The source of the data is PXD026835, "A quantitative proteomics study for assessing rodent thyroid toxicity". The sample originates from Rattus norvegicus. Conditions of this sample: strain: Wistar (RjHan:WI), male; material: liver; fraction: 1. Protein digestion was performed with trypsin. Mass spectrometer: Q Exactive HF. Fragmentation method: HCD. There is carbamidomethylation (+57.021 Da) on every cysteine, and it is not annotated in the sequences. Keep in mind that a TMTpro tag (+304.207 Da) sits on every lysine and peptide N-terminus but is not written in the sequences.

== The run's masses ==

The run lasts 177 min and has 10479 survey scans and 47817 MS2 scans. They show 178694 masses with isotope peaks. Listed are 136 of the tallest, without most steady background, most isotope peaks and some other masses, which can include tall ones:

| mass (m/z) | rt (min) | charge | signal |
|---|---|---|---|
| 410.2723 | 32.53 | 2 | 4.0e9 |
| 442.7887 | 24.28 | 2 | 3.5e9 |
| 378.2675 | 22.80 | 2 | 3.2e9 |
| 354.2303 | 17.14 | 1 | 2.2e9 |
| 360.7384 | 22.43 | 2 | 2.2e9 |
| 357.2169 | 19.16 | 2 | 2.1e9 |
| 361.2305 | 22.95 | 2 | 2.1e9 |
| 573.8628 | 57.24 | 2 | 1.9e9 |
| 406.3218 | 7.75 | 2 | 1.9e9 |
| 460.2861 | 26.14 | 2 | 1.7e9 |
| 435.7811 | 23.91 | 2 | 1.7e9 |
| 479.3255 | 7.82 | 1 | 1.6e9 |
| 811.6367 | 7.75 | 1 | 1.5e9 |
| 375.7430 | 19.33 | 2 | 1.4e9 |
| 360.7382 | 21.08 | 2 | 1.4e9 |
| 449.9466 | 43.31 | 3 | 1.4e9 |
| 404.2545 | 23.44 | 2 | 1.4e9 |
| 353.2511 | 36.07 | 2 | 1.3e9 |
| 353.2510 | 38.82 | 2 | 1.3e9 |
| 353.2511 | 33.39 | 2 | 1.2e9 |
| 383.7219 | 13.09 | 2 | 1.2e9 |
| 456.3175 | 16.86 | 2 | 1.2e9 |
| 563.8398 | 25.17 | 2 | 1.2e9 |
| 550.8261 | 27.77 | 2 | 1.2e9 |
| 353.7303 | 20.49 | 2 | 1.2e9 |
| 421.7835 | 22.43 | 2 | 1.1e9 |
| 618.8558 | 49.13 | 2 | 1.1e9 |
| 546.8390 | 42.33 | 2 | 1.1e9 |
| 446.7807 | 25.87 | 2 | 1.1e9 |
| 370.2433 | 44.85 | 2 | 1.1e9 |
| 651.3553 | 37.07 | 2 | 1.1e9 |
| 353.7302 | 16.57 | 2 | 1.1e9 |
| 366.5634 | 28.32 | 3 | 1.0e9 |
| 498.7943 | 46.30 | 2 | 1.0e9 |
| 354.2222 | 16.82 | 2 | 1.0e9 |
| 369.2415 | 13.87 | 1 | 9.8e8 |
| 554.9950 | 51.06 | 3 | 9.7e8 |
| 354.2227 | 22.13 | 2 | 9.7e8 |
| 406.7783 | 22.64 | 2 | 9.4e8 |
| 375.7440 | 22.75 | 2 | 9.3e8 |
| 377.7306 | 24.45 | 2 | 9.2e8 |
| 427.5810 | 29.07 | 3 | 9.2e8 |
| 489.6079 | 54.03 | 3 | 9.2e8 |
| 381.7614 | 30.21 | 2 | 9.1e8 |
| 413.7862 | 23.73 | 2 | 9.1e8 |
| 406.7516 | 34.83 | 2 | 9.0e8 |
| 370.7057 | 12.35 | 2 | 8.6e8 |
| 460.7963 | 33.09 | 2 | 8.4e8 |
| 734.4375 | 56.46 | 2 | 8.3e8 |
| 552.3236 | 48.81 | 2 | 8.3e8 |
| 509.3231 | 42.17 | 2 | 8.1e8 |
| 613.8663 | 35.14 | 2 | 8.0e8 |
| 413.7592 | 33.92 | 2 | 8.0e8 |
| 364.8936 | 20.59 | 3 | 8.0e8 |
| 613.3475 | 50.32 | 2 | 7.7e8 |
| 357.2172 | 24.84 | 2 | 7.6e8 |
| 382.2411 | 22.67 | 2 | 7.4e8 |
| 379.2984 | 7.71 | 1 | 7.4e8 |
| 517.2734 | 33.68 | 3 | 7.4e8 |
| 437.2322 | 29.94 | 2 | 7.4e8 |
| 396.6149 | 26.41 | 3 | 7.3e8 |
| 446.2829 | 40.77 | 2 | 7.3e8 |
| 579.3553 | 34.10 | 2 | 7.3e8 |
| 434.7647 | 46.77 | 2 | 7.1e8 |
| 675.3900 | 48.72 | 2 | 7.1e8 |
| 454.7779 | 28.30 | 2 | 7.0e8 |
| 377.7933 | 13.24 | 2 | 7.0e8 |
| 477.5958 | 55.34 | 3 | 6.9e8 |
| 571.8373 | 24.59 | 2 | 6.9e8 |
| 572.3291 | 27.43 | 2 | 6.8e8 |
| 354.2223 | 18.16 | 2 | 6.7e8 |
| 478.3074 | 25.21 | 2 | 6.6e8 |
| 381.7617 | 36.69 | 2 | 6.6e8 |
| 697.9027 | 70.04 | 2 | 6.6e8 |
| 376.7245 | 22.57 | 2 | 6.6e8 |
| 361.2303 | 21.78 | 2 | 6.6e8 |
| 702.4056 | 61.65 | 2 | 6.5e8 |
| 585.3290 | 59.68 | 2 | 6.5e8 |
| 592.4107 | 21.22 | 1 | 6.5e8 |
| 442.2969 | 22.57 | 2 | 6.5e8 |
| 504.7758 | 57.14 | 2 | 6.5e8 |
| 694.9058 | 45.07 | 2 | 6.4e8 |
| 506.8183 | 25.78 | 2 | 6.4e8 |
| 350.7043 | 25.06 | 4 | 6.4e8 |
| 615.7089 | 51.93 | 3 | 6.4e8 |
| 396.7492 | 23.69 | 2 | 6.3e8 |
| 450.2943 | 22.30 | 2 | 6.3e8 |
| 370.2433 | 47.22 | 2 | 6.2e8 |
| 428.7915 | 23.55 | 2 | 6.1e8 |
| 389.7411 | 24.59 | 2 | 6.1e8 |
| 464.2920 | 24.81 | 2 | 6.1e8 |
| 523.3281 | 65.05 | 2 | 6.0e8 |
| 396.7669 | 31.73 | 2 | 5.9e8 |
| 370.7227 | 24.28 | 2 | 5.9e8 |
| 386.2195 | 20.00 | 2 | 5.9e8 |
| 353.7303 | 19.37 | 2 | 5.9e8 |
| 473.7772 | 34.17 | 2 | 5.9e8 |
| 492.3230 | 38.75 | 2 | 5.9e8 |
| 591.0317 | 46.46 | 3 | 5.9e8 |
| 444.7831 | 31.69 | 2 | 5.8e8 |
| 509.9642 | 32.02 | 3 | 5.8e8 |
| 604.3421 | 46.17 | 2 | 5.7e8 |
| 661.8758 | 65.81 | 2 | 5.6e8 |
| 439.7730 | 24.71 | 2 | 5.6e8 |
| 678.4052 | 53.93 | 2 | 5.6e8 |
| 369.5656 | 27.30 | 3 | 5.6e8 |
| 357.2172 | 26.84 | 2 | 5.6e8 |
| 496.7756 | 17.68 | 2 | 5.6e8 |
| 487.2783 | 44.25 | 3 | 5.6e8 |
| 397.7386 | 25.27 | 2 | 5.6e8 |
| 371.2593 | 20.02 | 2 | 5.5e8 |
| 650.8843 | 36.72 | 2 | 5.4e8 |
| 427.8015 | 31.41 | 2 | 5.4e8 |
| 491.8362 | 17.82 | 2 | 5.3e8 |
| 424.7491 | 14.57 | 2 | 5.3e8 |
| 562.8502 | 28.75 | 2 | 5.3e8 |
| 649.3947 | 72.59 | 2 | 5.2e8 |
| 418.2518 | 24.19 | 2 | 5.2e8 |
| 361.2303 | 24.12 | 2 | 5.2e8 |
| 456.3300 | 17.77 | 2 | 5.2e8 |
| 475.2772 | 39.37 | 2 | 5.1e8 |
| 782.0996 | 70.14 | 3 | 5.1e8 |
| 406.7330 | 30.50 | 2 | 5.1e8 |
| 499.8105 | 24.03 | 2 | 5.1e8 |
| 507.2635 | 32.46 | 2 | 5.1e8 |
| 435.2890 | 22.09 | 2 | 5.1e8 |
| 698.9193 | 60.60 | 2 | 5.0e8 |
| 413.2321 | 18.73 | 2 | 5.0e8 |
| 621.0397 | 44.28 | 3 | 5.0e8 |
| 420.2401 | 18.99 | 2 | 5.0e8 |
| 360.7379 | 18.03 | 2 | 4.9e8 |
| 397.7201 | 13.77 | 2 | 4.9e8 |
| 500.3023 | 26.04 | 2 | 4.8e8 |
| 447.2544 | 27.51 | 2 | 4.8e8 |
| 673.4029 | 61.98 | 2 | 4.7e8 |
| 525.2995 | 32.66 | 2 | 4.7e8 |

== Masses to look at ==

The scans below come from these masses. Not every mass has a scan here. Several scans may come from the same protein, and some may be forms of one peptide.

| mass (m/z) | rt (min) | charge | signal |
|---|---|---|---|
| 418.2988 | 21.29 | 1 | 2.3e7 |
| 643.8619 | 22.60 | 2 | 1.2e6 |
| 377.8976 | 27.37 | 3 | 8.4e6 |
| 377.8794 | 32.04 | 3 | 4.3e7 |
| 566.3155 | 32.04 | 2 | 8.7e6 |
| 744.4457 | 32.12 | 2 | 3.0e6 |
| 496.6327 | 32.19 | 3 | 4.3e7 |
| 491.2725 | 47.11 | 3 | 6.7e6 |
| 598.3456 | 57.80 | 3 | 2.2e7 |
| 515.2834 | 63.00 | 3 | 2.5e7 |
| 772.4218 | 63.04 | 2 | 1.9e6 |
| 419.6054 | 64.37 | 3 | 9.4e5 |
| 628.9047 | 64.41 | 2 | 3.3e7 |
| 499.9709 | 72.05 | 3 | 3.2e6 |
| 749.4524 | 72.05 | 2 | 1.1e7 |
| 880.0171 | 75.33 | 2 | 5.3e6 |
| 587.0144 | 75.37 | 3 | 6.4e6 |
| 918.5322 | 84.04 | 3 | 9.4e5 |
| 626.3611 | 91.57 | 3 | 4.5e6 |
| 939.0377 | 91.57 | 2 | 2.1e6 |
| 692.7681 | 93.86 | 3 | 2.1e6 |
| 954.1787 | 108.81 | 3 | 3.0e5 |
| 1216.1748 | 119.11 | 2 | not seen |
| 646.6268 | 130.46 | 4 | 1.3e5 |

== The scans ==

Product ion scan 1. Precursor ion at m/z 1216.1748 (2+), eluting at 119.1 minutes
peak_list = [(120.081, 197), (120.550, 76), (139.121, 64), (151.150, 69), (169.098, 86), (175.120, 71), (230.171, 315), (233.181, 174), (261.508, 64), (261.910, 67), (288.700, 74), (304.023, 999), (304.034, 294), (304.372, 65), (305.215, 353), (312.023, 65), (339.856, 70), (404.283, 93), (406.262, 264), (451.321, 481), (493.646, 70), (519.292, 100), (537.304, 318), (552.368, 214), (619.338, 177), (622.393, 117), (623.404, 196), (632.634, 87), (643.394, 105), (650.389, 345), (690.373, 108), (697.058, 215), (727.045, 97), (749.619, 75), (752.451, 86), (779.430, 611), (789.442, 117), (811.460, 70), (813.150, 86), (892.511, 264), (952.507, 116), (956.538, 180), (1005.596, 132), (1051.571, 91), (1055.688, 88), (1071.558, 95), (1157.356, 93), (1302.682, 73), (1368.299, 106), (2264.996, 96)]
Fragment assignments: 451.321 [y(1)] | 552.368 [y(2)] | 623.404 [y(3)] | 752.451 [y(4)] | 956.538 [y(6)] | 1071.558 [y(7)] | 406.262 [b(1)] | 537.304 [b(2)] | 650.389 [b(3)] | 779.430 [b(4)] | 892.511 [b(5)] | 1005.596 [b(6)] | 519.292 [b(2)-H2O] | 622.393 [a(3)] | 120.081 [imm(F)] | 305.215 [tag ion]
Rank 1: TMLELLNQLDGFEATK
Estimated confidence: firm
From: 26S proteasome regulatory subunit 8 (Psmc5, P62198)

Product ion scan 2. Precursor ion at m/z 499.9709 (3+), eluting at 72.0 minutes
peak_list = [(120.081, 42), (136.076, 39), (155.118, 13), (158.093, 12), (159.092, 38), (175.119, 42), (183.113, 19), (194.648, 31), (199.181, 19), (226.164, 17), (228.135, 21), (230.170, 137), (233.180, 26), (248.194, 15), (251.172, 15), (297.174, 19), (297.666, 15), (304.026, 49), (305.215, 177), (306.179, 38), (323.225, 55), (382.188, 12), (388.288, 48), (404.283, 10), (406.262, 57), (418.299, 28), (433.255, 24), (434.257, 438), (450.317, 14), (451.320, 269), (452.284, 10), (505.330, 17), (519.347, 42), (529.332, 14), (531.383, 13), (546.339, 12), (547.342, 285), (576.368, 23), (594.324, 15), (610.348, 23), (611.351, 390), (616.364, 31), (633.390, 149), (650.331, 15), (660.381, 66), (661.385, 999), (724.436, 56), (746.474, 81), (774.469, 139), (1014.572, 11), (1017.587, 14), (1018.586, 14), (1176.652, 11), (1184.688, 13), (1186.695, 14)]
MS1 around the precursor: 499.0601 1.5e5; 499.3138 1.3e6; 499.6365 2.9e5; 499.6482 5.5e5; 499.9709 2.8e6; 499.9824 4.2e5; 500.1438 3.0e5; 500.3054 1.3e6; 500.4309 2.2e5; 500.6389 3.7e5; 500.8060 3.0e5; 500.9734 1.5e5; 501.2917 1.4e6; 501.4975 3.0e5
Fragment assignments: 451.320 [y(1)] | 226.164 [y(1)(2+)] | 611.351 [y(2)] | 306.179 [y(2)(2+)] | 724.436 [y(3)] | 434.257 [b(1)] | 547.342 [b(2)] | 661.385 [b(3)] | 774.469 [b(4)] | 594.324 [y(2)-NH3] | 297.666 [y(2)-NH3(2+)] | 529.332 [b(2)-H2O] | 406.262 [a(1)] | 519.347 [a(2)] | 633.390 [a(3)] | 746.474 [a(4)] | 228.135 [int. LN] | 305.215 [tag ion]
Rank 1: ELNIICK
Estimated confidence: firm
From: Sulfite oxidase, mitochondrial (Suox, Q07116)

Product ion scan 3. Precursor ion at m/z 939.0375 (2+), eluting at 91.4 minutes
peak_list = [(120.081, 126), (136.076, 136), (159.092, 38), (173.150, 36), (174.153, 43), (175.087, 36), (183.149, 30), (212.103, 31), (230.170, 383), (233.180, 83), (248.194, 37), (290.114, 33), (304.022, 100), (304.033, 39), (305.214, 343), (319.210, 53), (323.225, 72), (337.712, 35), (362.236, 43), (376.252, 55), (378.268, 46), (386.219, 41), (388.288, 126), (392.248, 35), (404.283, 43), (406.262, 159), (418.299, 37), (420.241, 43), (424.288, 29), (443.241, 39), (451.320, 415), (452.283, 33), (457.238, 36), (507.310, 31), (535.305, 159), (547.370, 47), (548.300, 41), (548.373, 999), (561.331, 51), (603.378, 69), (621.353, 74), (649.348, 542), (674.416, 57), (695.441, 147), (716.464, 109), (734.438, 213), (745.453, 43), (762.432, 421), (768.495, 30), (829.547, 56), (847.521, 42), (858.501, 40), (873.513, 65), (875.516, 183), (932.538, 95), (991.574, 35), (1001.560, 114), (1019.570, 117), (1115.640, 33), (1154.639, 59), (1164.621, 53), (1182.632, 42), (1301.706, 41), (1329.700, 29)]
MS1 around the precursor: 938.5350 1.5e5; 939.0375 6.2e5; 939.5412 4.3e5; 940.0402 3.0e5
Fragment assignments: 451.320 [y(1)] | 548.373 [y(2)] | 695.441 [y(3)] | 858.501 [y(4)] | 1115.640 [y(7)] | 406.262 [b(1)] | 535.305 [b(2)] | 649.348 [b(3)] | 762.432 [b(4)] | 875.516 [b(5)] | 932.538 [b(6)] | 1019.570 [b(7)] | 1182.632 [b(8)] | 1329.700 [b(9)] | 1001.560 [b(7)-H2O] | 1164.621 [b(8)-H2O] | 378.268 [a(1)] | 507.310 [a(2)] | 621.353 [a(3)] | 734.438 [a(4)] | 847.521 [a(5)] | 991.574 [a(7)] | 1154.639 [a(8)] | 1301.706 [a(9)] | 120.081 [imm(F)] | 136.076 [imm(Y)] | 305.214 [tag ion]
Rank 1: TENLLGSYFPK
Estimated confidence: firm
From: Proteasome activator complex subunit 1 (Psme1, Q63797)

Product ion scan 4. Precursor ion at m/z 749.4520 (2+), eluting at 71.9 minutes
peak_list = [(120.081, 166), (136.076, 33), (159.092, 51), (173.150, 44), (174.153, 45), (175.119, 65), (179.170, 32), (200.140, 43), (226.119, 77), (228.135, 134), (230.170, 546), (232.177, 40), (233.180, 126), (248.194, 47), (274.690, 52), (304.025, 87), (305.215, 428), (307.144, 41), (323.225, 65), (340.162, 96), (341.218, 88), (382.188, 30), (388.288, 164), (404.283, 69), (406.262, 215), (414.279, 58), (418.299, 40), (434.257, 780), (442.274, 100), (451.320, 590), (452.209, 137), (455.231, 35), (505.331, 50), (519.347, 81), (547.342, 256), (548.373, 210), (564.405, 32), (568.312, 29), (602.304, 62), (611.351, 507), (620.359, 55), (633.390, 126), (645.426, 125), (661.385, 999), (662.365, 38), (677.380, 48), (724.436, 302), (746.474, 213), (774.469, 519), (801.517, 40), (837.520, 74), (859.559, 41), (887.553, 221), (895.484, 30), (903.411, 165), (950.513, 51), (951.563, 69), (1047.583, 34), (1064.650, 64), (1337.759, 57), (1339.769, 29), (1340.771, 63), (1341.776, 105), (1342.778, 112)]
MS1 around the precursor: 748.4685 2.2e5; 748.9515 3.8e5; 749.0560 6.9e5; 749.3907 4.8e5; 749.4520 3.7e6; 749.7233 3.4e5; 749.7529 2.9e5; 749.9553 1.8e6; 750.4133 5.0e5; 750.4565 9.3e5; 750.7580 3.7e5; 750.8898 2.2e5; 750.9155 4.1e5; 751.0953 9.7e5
Same neutral mass as scan 2, in a different charge state and at about the same time. Shared peaks include that scan's b(1), b(2), b(3), b(4), y(1), y(2) and y(3).
Fragment assignments: 451.320 [y(1)] | 611.351 [y(2)] | 724.436 [y(3)] | 837.520 [y(4)] | 951.563 [y(5)] | 1064.650 [y(6)] | 434.257 [b(1)] | 547.342 [b(2)] | 661.385 [b(3)] | 774.469 [b(4)] | 887.553 [b(5)] | 1047.583 [b(6)] | 406.262 [a(1)] | 519.347 [a(2)] | 633.390 [a(3)] | 746.474 [a(4)] | 859.559 [a(5)] | 200.140 [int. LN-CO] | 228.135 [int. LN] | 341.218 [int. LNI] | 305.215 [tag ion]
Rank 1: ELNIICK
Estimated confidence: firm
From: Sulfite oxidase, mitochondrial (Suox, Q07116)

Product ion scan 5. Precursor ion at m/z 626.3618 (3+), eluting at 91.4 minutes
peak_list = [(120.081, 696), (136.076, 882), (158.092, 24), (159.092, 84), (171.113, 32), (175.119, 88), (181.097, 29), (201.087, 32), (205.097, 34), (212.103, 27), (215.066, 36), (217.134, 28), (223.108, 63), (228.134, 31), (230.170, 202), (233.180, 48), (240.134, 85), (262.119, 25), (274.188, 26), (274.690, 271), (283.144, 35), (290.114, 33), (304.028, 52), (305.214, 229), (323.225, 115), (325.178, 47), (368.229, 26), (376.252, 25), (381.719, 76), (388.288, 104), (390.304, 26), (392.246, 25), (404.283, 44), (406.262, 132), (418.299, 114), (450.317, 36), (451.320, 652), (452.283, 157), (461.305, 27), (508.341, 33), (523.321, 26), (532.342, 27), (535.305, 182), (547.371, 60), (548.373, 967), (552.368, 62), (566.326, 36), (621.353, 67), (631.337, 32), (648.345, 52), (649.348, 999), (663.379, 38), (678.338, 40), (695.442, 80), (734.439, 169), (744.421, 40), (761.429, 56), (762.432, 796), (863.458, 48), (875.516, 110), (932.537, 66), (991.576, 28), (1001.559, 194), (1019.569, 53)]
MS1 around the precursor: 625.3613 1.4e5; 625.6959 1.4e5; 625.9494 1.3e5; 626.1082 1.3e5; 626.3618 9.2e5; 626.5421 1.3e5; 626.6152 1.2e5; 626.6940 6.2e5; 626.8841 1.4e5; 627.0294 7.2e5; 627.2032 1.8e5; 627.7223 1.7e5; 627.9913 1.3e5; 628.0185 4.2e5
The same neutral mass as scan 3, at another charge and at about the same time. Shared peaks include that scan's b(3), b(4), b(5), b(6), b(7), y(1), y(2) and y(3).
Fragment assignments: 451.320 [y(1)] | 548.373 [y(2)] | 274.690 [y(2)(2+)] | 695.442 [y(3)] | 406.262 [b(1)] | 535.305 [b(2)] | 649.348 [b(3)] | 762.432 [b(4)] | 875.516 [b(5)] | 932.537 [b(6)] | 1019.569 [b(7)] | 663.379 [y(9)-NH3(2+)] | 631.337 [b(3)-H2O] | 744.421 [b(4)-H2O] | 1001.559 [b(7)-H2O] | 621.353 [a(3)] | 734.439 [a(4)] | 991.576 [a(7)] | 171.113 [int. LG] | 228.134 [int. NL] | 120.081 [imm(F)] | 136.076 [imm(Y)] | 305.214 [tag ion]
Rank 1: TENLLGSYFPK
Estimated confidence: firm
From: Proteasome activator complex subunit 1 (Psme1, Q63797)

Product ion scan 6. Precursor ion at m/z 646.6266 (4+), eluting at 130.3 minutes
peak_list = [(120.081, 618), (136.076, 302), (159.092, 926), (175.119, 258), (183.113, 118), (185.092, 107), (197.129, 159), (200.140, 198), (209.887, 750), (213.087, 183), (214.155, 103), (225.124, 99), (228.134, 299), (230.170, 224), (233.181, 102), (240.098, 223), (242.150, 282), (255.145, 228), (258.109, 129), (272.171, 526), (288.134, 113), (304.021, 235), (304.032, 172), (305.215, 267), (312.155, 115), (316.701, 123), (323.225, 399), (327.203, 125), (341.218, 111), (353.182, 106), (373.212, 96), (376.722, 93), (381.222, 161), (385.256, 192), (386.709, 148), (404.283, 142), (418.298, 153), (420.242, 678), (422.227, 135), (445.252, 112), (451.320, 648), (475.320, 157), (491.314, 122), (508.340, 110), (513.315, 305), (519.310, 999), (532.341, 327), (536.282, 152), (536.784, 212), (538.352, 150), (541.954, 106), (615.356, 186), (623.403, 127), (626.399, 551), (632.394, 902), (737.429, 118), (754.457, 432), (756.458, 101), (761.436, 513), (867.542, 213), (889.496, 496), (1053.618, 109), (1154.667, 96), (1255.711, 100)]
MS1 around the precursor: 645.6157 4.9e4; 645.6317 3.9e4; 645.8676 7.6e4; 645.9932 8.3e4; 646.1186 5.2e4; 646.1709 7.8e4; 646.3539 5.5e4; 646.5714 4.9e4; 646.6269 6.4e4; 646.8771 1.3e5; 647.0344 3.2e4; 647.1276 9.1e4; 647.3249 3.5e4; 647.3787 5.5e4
Fragment assignments: 175.119 [y(1)] | 272.171 [y(2)] | 385.256 [y(3)] | 513.315 [y(4)] | 626.399 [y(5)] | 754.457 [y(6)] | 867.542 [y(7)] | 1053.618 [y(8)] | 1154.667 [y(9)] | 1255.711 [y(10)] | 420.242 [b(1)] | 519.310 [b(2)] | 632.394 [b(3)] | 761.436 [b(4)] | 889.496 [b(5)] | 255.145 [y(2)-NH3] | 737.429 [y(6)-NH3] | 491.314 [a(2)] | 200.140 [int. LN-CO] | 214.155 [int. QL-CO] | 228.134 [int. LN] | 240.098 [int. EQ-H2O] | 242.150 [int. QL] | 258.109 [int. EQ] | 288.134 [int. TW] | 327.203 [int. NLV] | 341.218 [int. LNL] | 159.092 [imm(W)] | 305.215 [tag ion]
Rank 1: DVIEQLNLVTTWLQLQIPR
Estimated confidence: firm
From: Proteasome activator complex subunit 1 (Psme1, Q63797)

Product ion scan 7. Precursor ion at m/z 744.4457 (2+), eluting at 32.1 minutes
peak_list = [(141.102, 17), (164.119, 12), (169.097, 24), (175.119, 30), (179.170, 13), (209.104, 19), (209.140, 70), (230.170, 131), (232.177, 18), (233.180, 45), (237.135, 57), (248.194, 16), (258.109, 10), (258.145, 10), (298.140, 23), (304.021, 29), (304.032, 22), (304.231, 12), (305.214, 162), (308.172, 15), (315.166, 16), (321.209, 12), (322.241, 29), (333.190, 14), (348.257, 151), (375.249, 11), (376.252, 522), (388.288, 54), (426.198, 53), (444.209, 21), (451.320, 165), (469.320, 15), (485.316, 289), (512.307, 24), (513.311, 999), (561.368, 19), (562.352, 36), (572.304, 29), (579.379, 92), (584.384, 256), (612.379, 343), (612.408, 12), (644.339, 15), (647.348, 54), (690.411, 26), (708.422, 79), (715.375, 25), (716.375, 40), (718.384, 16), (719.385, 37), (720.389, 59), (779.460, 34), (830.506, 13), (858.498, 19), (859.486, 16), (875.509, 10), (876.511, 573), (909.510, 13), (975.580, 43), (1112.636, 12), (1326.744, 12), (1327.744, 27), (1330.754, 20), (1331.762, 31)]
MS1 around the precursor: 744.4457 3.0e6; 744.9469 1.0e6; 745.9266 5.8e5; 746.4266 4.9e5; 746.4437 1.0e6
Fragment assignments: 451.320 [y(1)] | 579.379 [y(2)] | 708.422 [y(3)] | 779.460 [y(4)] | 876.511 [y(5)] | 975.580 [y(6)] | 1112.636 [y(7)] | 376.252 [b(1)] | 513.311 [b(2)] | 612.379 [b(3)] | 909.510 [b(6)] | 561.368 [y(2)-H2O] | 562.352 [y(2)-NH3] | 690.411 [y(3)-H2O] | 858.498 [y(5)-H2O] | 859.486 [y(5)-NH3] | 348.257 [a(1)] | 485.316 [a(2)] | 584.384 [a(3)] | 141.102 [int. PA-CO] | 169.097 [int. PA] | 209.140 [int. HV-CO] | 237.135 [int. HV] | 258.109 [int. EQ] | 298.140 [int. PAE] | 426.198 [int. PAEQ] | 305.214 [tag ion]
Rank 1: AHVPAEQK
Estimated confidence: firm
From: Sulfite oxidase, mitochondrial (Suox, Q07116)

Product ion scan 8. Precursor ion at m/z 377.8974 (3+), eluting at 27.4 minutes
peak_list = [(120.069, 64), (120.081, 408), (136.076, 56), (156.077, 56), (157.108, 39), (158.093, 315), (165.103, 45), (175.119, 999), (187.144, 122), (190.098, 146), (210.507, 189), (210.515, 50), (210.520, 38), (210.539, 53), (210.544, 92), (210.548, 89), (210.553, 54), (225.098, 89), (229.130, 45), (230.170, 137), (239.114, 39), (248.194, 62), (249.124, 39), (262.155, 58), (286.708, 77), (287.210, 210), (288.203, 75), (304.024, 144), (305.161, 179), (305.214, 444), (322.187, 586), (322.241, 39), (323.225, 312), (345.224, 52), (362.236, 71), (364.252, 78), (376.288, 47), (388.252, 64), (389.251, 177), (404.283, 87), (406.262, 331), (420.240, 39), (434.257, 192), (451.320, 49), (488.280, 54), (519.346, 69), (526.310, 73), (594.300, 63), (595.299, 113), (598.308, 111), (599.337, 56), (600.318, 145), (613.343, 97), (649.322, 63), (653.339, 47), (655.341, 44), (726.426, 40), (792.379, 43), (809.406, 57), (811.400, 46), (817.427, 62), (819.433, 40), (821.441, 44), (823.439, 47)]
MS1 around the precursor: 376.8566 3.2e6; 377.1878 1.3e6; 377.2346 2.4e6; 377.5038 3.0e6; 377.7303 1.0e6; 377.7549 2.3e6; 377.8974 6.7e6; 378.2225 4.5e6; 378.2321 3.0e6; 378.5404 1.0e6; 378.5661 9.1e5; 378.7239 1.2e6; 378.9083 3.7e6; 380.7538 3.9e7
Fragment assignments: 175.119 [y(1)] | 288.203 [y(2)] | 389.251 [y(3)] | 526.310 [y(4)] | 613.343 [y(5)] | 726.426 [y(6)] | 406.262 [b(1)] | 519.346 [b(2)] | 157.108 [y(1)-H2O] | 158.093 [y(1)-NH3] | 305.214 [tag ion]
Rank 1: TLSHTIR
Estimated confidence: firm
From: Mitochondrial potassium channel (Ccdc51, Q5PPN7)

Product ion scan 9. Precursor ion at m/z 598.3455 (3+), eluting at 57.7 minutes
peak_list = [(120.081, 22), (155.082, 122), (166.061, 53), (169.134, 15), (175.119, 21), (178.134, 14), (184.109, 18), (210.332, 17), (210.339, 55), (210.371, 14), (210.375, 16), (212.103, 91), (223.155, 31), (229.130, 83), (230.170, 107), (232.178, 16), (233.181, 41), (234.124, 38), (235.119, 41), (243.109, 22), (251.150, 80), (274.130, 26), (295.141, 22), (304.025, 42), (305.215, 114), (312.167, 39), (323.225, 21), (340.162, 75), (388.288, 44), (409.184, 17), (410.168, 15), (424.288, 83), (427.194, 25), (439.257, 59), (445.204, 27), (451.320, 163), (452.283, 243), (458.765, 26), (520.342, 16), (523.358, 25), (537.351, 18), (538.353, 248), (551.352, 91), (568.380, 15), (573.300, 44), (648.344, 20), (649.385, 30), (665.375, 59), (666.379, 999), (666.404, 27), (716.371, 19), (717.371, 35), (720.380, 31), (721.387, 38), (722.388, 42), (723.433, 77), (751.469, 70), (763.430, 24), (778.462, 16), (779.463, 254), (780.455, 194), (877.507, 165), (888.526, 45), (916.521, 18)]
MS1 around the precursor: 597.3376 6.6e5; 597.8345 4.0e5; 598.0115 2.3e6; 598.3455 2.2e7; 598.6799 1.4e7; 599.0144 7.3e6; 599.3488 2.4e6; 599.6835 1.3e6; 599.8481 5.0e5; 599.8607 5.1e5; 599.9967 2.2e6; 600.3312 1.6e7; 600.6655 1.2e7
Fragment assignments: 451.320 [y(1)] | 538.353 [y(2)] | 723.433 [y(4)] | 780.455 [y(5)] | 877.507 [y(6)] | 439.257 [y(6)(2+)] | 452.283 [b(1)] | 551.352 [b(2)] | 666.379 [b(3)] | 779.463 [b(4)] | 916.521 [b(5)] | 458.765 [b(5)(2+)] | 520.342 [y(2)-H2O] | 649.385 [y(3)-NH3] | 763.430 [y(5)-NH3] | 424.288 [a(1)] | 523.358 [a(2)] | 751.469 [a(4)] | 888.526 [a(5)] | 155.082 [int. PG] | 212.103 [int. PGG] | 223.155 [int. LH-CO] | 235.119 [int. HP] | 243.109 [int. GGQ] | 251.150 [int. LH] | 340.162 [int. PGGQ] | 427.194 [int. PGGQS] | 120.081 [imm(F)] | 305.215 [tag ion]
Rank 1: FVDLHPGGQSK
Estimated confidence: firm
From: Sulfite oxidase, mitochondrial (Suox, Q07116)

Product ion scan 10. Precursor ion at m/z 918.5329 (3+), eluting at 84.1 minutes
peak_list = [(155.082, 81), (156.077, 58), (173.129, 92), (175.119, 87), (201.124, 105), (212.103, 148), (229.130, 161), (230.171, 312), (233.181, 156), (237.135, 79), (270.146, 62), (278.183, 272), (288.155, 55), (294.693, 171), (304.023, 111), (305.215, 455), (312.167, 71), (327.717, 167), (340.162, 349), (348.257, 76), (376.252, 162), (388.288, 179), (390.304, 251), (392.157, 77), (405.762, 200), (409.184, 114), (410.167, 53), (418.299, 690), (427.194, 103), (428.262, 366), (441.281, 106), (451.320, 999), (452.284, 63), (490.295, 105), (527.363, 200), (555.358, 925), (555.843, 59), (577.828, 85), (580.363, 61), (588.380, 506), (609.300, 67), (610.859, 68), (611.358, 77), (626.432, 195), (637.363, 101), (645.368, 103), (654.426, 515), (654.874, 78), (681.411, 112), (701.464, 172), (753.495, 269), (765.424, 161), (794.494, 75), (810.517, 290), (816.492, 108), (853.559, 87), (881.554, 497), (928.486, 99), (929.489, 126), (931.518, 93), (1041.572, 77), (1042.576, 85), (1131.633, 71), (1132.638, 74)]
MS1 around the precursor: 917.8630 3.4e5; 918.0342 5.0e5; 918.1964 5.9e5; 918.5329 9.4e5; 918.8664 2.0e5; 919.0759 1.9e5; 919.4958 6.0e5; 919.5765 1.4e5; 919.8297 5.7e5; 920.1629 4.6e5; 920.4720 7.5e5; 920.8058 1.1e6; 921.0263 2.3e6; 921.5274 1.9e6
Fragment assignments: 451.320 [y(1)] | 588.380 [y(2)] | 294.693 [y(2)(2+)] | 701.464 [y(3)] | 816.492 [y(4)] | 931.518 [y(5)] | 1131.633 [y(7)] | 418.299 [b(1)] | 555.358 [b(2)] | 278.183 [b(2)(2+)] | 654.426 [b(3)] | 327.717 [b(3)(2+)] | 753.495 [b(4)] | 810.517 [b(5)] | 405.762 [b(5)(2+)] | 881.554 [b(6)] | 441.281 [b(6)(2+)] | 610.859 [b(10)(2+)] | 645.368 [b(11)-H2O(2+)] | 390.304 [a(1)] | 527.363 [a(2)] | 626.432 [a(3)] | 853.559 [a(6)] | 155.082 [int. PG] | 173.129 [int. SL-CO] | 201.124 [int. SL] | 212.103 [int. PGG] | 237.135 [int. HV] | 270.146 [int. SLS-H2O] | 288.155 [int. SLS] | 340.162 [int. PGGQ] | 427.194 [int. PGGQS] | 305.215 [tag ion] | 611.358 [b(10)(2+) isotope] | 1132.638 [y(7) isotope]
Rank 1: LHVVGAPGGQSLSLSLDDLHK isolated at M+2
Estimated confidence: firm
From: Sulfite oxidase, mitochondrial (Suox, Q07116)

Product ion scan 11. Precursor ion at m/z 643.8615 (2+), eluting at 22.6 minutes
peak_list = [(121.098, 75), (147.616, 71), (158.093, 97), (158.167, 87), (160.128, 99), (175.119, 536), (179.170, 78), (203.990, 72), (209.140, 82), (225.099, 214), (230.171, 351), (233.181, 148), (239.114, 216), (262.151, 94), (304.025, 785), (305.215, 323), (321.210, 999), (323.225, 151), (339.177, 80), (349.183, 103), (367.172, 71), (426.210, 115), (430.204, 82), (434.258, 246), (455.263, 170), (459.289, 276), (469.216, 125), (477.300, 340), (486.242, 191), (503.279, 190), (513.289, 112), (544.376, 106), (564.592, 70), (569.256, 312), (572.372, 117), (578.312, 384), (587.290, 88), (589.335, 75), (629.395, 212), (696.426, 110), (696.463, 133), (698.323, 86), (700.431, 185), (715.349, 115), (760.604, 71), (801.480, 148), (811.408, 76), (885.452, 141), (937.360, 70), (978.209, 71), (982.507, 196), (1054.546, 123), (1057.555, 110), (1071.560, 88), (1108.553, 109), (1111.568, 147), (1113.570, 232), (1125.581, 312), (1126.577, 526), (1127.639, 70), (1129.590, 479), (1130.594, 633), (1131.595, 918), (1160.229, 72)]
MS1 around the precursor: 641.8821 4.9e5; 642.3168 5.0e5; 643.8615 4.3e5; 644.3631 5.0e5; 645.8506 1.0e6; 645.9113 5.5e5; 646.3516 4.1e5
Fragment assignments: 175.119 [y(1)] | 262.151 [y(2)] | 349.183 [y(3)] | 486.242 [y(4)] | 587.290 [y(5)] | 715.349 [y(7)] | 885.452 [y(9)] | 459.289 [b(2)] | 572.372 [b(3)] | 629.395 [b(4)] | 700.431 [b(5)] | 801.480 [b(6)] | 513.289 [b(8)(2+)] | 158.093 [y(1)-NH3] | 469.216 [y(4)-NH3] | 698.323 [y(7)-NH3] | 811.408 [y(8)-NH3] | 544.376 [a(3)] | 367.172 [int. GATH] | 305.215 [tag ion]
Rank 1: PGIGATHSSR
Estimated confidence: firm
From: Small ribosomal subunit protein uS19 (Rps15, P62845)

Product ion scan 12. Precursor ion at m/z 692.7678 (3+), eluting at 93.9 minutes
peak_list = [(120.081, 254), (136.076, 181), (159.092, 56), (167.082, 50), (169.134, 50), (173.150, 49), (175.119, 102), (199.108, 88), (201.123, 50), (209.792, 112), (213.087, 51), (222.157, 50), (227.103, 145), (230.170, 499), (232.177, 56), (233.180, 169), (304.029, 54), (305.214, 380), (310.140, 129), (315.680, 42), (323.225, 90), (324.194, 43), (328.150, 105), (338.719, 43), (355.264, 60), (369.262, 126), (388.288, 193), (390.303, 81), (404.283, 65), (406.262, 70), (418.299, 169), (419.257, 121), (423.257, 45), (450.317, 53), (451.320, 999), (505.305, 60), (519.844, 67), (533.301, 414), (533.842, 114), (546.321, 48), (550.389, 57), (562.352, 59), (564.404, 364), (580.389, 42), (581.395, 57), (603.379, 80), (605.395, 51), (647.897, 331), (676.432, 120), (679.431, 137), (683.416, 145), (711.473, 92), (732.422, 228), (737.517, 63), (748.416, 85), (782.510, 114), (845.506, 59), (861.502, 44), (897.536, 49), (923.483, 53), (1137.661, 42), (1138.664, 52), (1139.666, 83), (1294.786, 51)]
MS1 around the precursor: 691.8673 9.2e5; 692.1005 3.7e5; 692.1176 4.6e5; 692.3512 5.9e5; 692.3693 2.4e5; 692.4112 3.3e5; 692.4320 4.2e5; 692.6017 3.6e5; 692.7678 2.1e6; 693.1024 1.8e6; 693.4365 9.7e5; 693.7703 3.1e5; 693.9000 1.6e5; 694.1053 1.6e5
Fragment assignments: 451.320 [y(1)] | 564.404 [y(2)] | 711.473 [y(3)] | 782.510 [y(4)] | 897.536 [y(5)] | 1139.666 [y(7)] | 737.517 [b(1)] | 369.262 [b(1)(2+)] | 533.842 [b(4)(2+)] | 1294.786 [b(6)] | 647.897 [b(6)(2+)] | 683.416 [b(7)(2+)] | 120.081 [imm(F)] | 305.214 [tag ion]
Rank 1: KISELDAFLK
Estimated confidence: firm
From: Proteasome activator complex subunit 1 (Psme1, Q63797)

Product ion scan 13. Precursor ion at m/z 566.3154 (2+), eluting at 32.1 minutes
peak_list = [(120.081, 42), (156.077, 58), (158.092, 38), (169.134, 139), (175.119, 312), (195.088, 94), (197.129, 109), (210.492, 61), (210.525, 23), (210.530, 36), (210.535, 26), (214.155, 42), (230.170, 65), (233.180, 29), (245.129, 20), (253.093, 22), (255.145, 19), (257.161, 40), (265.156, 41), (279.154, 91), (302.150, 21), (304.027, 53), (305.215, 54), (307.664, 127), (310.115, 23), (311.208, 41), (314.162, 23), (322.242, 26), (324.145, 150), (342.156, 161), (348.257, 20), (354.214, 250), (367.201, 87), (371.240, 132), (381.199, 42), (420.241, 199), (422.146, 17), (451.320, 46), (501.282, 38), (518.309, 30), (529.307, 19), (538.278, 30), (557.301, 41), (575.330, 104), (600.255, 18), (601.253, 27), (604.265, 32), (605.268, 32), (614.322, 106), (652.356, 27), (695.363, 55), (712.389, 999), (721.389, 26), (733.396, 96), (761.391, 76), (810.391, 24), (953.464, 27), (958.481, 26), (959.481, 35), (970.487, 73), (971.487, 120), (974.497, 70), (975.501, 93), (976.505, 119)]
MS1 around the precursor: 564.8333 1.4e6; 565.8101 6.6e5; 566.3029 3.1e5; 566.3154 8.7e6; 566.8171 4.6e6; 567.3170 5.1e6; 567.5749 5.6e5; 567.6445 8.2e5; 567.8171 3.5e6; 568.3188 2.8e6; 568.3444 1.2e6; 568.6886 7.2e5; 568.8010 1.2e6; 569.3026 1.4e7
Fragment assignments: 175.119 [y(1)] | 371.240 [y(3)] | 518.309 [y(4)] | 575.330 [y(5)] | 712.389 [y(6)] | 420.241 [b(1)] | 557.301 [b(2)] | 614.322 [b(3)] | 761.391 [b(4)] | 381.199 [b(4)(2+)] | 158.092 [y(1)-NH3] | 257.161 [y(2)-NH3] | 354.214 [y(3)-NH3] | 501.282 [y(4)-NH3] | 695.363 [y(6)-NH3] | 529.307 [a(2)] | 733.396 [a(4)] | 169.134 [int. PV-CO] | 195.088 [int. HG] | 197.129 [int. PV] | 245.129 [int. FP] | 302.150 [int. GFP] | 342.156 [int. HGF] | 120.081 [imm(F)] | 305.215 [tag ion]
Rank 1: DHGFPVR
Estimated confidence: firm
From: Sulfite oxidase, mitochondrial (Suox, Q07116)

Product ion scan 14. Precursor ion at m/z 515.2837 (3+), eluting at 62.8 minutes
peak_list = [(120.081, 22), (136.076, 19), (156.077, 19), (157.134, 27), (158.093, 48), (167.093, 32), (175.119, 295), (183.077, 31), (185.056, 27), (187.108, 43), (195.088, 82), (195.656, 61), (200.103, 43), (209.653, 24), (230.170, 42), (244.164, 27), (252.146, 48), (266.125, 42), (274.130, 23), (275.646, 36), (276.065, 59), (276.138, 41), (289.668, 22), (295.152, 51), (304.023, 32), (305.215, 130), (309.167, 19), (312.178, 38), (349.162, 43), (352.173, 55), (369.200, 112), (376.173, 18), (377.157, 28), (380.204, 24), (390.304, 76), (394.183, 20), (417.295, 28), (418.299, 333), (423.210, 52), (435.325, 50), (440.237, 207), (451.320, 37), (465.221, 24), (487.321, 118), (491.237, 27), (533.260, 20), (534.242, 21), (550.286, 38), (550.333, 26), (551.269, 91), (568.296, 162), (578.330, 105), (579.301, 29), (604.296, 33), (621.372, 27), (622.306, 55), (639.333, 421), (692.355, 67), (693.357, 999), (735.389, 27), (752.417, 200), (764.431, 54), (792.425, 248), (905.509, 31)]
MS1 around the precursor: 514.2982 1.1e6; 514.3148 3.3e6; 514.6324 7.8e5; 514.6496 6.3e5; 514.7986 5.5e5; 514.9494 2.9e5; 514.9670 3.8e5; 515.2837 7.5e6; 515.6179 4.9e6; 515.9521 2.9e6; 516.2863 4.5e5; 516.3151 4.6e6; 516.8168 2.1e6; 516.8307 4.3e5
Fragment assignments: 175.119 [y(1)] | 312.178 [y(2)] | 369.200 [y(3)] | 440.237 [y(4)] | 568.296 [y(5)] | 639.333 [y(6)] | 752.417 [y(7)] | 418.299 [b(1)] | 578.330 [b(2)] | 693.357 [b(3)] | 792.425 [b(4)] | 905.509 [b(5)] | 158.093 [y(1)-NH3] | 295.152 [y(2)-NH3] | 352.173 [y(3)-NH3] | 423.210 [y(4)-NH3] | 551.269 [y(5)-NH3] | 276.138 [y(5)-NH3(2+)] | 622.306 [y(6)-NH3] | 735.389 [y(7)-NH3] | 390.304 [a(1)] | 550.333 [a(2)] | 764.431 [a(4)] | 167.093 [int. GH-CO] | 195.088 [int. GH] | 200.103 [int. AQ] | 266.125 [int. AGH] | 276.065 [int. CD] | 394.183 [int. QAGH] | 305.215 [tag ion]
Rank 1: LCDVLAQAGHR
Estimated confidence: firm
From: Sulfite oxidase, mitochondrial (Suox, Q07116)

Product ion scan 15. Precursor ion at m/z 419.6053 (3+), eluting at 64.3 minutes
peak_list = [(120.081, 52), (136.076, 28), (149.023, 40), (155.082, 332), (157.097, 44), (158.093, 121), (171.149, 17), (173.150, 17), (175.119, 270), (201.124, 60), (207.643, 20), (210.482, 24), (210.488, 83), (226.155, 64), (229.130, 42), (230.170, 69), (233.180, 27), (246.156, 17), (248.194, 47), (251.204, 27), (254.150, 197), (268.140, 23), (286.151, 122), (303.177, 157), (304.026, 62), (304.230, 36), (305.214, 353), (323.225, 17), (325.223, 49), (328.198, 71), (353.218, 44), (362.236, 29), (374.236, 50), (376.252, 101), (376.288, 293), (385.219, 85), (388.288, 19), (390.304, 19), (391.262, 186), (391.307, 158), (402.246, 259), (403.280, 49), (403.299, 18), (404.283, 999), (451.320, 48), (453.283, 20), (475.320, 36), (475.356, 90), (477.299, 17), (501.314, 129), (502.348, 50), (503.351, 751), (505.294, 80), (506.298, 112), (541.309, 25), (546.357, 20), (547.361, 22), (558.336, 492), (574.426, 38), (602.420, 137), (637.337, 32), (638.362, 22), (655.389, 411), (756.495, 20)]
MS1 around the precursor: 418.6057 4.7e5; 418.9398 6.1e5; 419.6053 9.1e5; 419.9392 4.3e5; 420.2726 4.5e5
Fragment assignments: 175.119 [y(1)] | 246.156 [y(2)] | 303.177 [y(3)] | 402.246 [y(4)] | 501.314 [y(5)] | 558.336 [y(6)] | 655.389 [y(7)] | 328.198 [y(7)(2+)] | 404.283 [b(1)] | 503.351 [b(2)] | 602.420 [b(3)] | 756.495 [b(5)] | 158.093 [y(1)-NH3] | 229.130 [y(2)-NH3] | 286.151 [y(3)-NH3] | 385.219 [y(4)-NH3] | 541.309 [y(6)-NH3] | 638.362 [y(7)-NH3] | 376.288 [a(1)] | 475.356 [a(2)] | 574.426 [a(3)] | 155.082 [int. PG] | 157.097 [int. GV] | 254.150 [int. VPG] | 353.218 [int. VVPG] | 305.214 [tag ion]
Rank 1: VVVPGVVGAR
Estimated confidence: firm
From: Sulfite oxidase, mitochondrial (Suox, Q07116)

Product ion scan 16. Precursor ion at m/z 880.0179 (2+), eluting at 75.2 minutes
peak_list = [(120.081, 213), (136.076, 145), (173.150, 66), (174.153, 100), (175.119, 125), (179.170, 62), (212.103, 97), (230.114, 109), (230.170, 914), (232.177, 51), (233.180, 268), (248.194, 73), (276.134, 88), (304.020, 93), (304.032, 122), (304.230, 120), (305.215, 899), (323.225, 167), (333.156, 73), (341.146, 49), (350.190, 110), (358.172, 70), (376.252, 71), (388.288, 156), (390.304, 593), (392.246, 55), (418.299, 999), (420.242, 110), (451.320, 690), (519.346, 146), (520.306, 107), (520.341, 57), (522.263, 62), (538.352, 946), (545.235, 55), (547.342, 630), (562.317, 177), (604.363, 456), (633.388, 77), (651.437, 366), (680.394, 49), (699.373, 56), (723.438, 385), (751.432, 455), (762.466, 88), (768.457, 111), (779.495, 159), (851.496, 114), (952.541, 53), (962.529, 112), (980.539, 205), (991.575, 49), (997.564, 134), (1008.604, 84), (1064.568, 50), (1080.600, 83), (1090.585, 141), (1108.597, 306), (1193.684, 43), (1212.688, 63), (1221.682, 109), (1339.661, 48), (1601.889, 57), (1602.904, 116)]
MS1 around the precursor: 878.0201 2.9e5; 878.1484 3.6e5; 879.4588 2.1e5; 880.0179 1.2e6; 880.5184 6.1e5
Fragment assignments: 451.320 [y(1)] | 538.352 [y(2)] | 651.437 [y(3)] | 779.495 [y(4)] | 1008.604 [y(6)] | 1212.688 [y(8)] | 418.299 [b(1)] | 547.342 [b(2)] | 604.363 [b(3)] | 751.432 [b(4)] | 980.539 [b(6)] | 1108.597 [b(7)] | 1221.682 [b(8)] | 520.341 [y(2)-H2O] | 762.466 [y(4)-NH3] | 991.575 [y(6)-NH3] | 962.529 [b(6)-H2O] | 1090.585 [b(7)-H2O] | 390.304 [a(1)] | 519.346 [a(2)] | 723.438 [a(4)] | 952.541 [a(6)] | 1080.600 [a(7)] | 1193.684 [a(8)] | 212.103 [int. QT-H2O] | 230.114 [int. QT] | 276.134 [int. FQ] | 333.156 [int. GFQ] | 358.172 [int. QTQ] | 120.081 [imm(F)] | 305.215 [tag ion]
Rank 1: LEGFQTQISK
Estimated confidence: firm
From: Proteasome activator complex subunit 1 (Psme1, Q63797)

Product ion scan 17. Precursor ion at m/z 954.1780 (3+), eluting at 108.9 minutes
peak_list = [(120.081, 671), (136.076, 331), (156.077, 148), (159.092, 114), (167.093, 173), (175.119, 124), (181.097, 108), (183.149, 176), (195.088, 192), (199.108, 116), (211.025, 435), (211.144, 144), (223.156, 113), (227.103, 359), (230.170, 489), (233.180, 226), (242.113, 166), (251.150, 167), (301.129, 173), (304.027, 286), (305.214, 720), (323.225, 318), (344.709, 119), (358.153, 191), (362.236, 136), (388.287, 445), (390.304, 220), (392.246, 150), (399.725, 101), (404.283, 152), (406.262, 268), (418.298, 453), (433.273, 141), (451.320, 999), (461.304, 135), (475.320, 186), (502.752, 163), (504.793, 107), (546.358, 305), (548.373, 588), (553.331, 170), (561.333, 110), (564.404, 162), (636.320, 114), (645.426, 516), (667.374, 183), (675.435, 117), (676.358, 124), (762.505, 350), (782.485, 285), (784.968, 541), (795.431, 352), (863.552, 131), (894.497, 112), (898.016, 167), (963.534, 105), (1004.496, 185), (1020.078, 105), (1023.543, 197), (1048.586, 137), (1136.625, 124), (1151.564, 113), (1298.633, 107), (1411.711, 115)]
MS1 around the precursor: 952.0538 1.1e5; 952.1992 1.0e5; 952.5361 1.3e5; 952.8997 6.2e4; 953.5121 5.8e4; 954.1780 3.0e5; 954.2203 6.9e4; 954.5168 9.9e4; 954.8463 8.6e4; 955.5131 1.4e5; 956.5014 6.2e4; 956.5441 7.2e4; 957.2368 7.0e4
Fragment assignments: 406.262 [b(1)] | 553.331 [b(2)] | 667.374 [b(3)] | 795.431 [b(4)] | 894.497 [b(5)] | 1023.543 [b(6)] | 1136.625 [b(7)] | 784.968 [b(8)(2+)] | 898.016 [b(10)(2+)] | 963.534 [b(11)(2+)] | 1020.078 [b(12)(2+)] | 1048.586 [b(13)(2+)] | 358.153 [int. GHY] | 675.435 [int. EIK] | 120.081 [imm(F)] | 136.076 [imm(Y)] | 305.214 [tag ion]
Rank 1: TFNQVEIKPEMIGHYLGEF
Estimated confidence: firm
From: Small ribosomal subunit protein uS19 (Rps15, P62845)

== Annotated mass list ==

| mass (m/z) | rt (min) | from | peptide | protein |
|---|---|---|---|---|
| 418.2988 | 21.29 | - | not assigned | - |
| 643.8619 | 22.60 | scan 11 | PGIGATHSSR | Rps15 |
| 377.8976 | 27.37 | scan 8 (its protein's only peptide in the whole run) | TLSHTIR | Ccdc51 (rests on one peptide) |
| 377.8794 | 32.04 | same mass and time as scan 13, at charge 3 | DHGFPVR | Suox |
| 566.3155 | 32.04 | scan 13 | DHGFPVR | Suox |
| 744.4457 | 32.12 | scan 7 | AHVPAEQK | Suox |
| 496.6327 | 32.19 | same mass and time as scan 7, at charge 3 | AHVPAEQK | Suox |
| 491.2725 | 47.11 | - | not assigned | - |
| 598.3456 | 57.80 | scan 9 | FVDLHPGGQSK | Suox |
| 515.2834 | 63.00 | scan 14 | LCDVLAQAGHR | Suox |
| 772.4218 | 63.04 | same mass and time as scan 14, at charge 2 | LCDVLAQAGHR | Suox |
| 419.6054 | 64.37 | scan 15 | VVVPGVVGAR | Suox |
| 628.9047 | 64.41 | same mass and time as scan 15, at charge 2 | VVVPGVVGAR | Suox |
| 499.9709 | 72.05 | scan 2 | ELNIICK | Suox |
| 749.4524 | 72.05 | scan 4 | ELNIICK | Suox |
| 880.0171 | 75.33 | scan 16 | LEGFQTQISK | Psme1 |
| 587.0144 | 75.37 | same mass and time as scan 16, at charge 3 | LEGFQTQISK | Psme1 |
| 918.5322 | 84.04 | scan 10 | LHVVGAPGGQSLSLSLDDLHK isolated at M+2 | Suox |
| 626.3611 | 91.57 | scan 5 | TENLLGSYFPK | Psme1 |
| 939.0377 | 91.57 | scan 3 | TENLLGSYFPK | Psme1 |
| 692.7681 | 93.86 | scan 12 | KISELDAFLK | Psme1 |
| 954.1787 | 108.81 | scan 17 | TFNQVEIKPEMIGHYLGEF | Rps15 |
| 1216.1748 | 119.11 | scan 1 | TMLELLNQLDGFEATK | Psmc5 |
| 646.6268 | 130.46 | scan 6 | DVIEQLNLVTTWLQLQIPR | Psme1 |

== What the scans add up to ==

- Scans 2, 4, 7, 9, 10, 13, 14 and 15: 7 peptides of Sulfite oxidase, mitochondrial (Suox, Q07116). These scans cover residues 115-125, 233-253, 299-309, 361-377 and 496-510 of its 546 residues.
- Scans 3, 5, 6, 12 and 16: 4 peptides of Proteasome activator complex subunit 1 (Psme1, Q63797). These scans cover residues 25-45, 123-141 and 167-176 of its 249 residues.
- Scans 11 and 17: 2 peptides of Small ribosomal subunit protein uS19 (Rps15, P62845). These scans cover residues 101-119 and 131-140 of its 145 residues.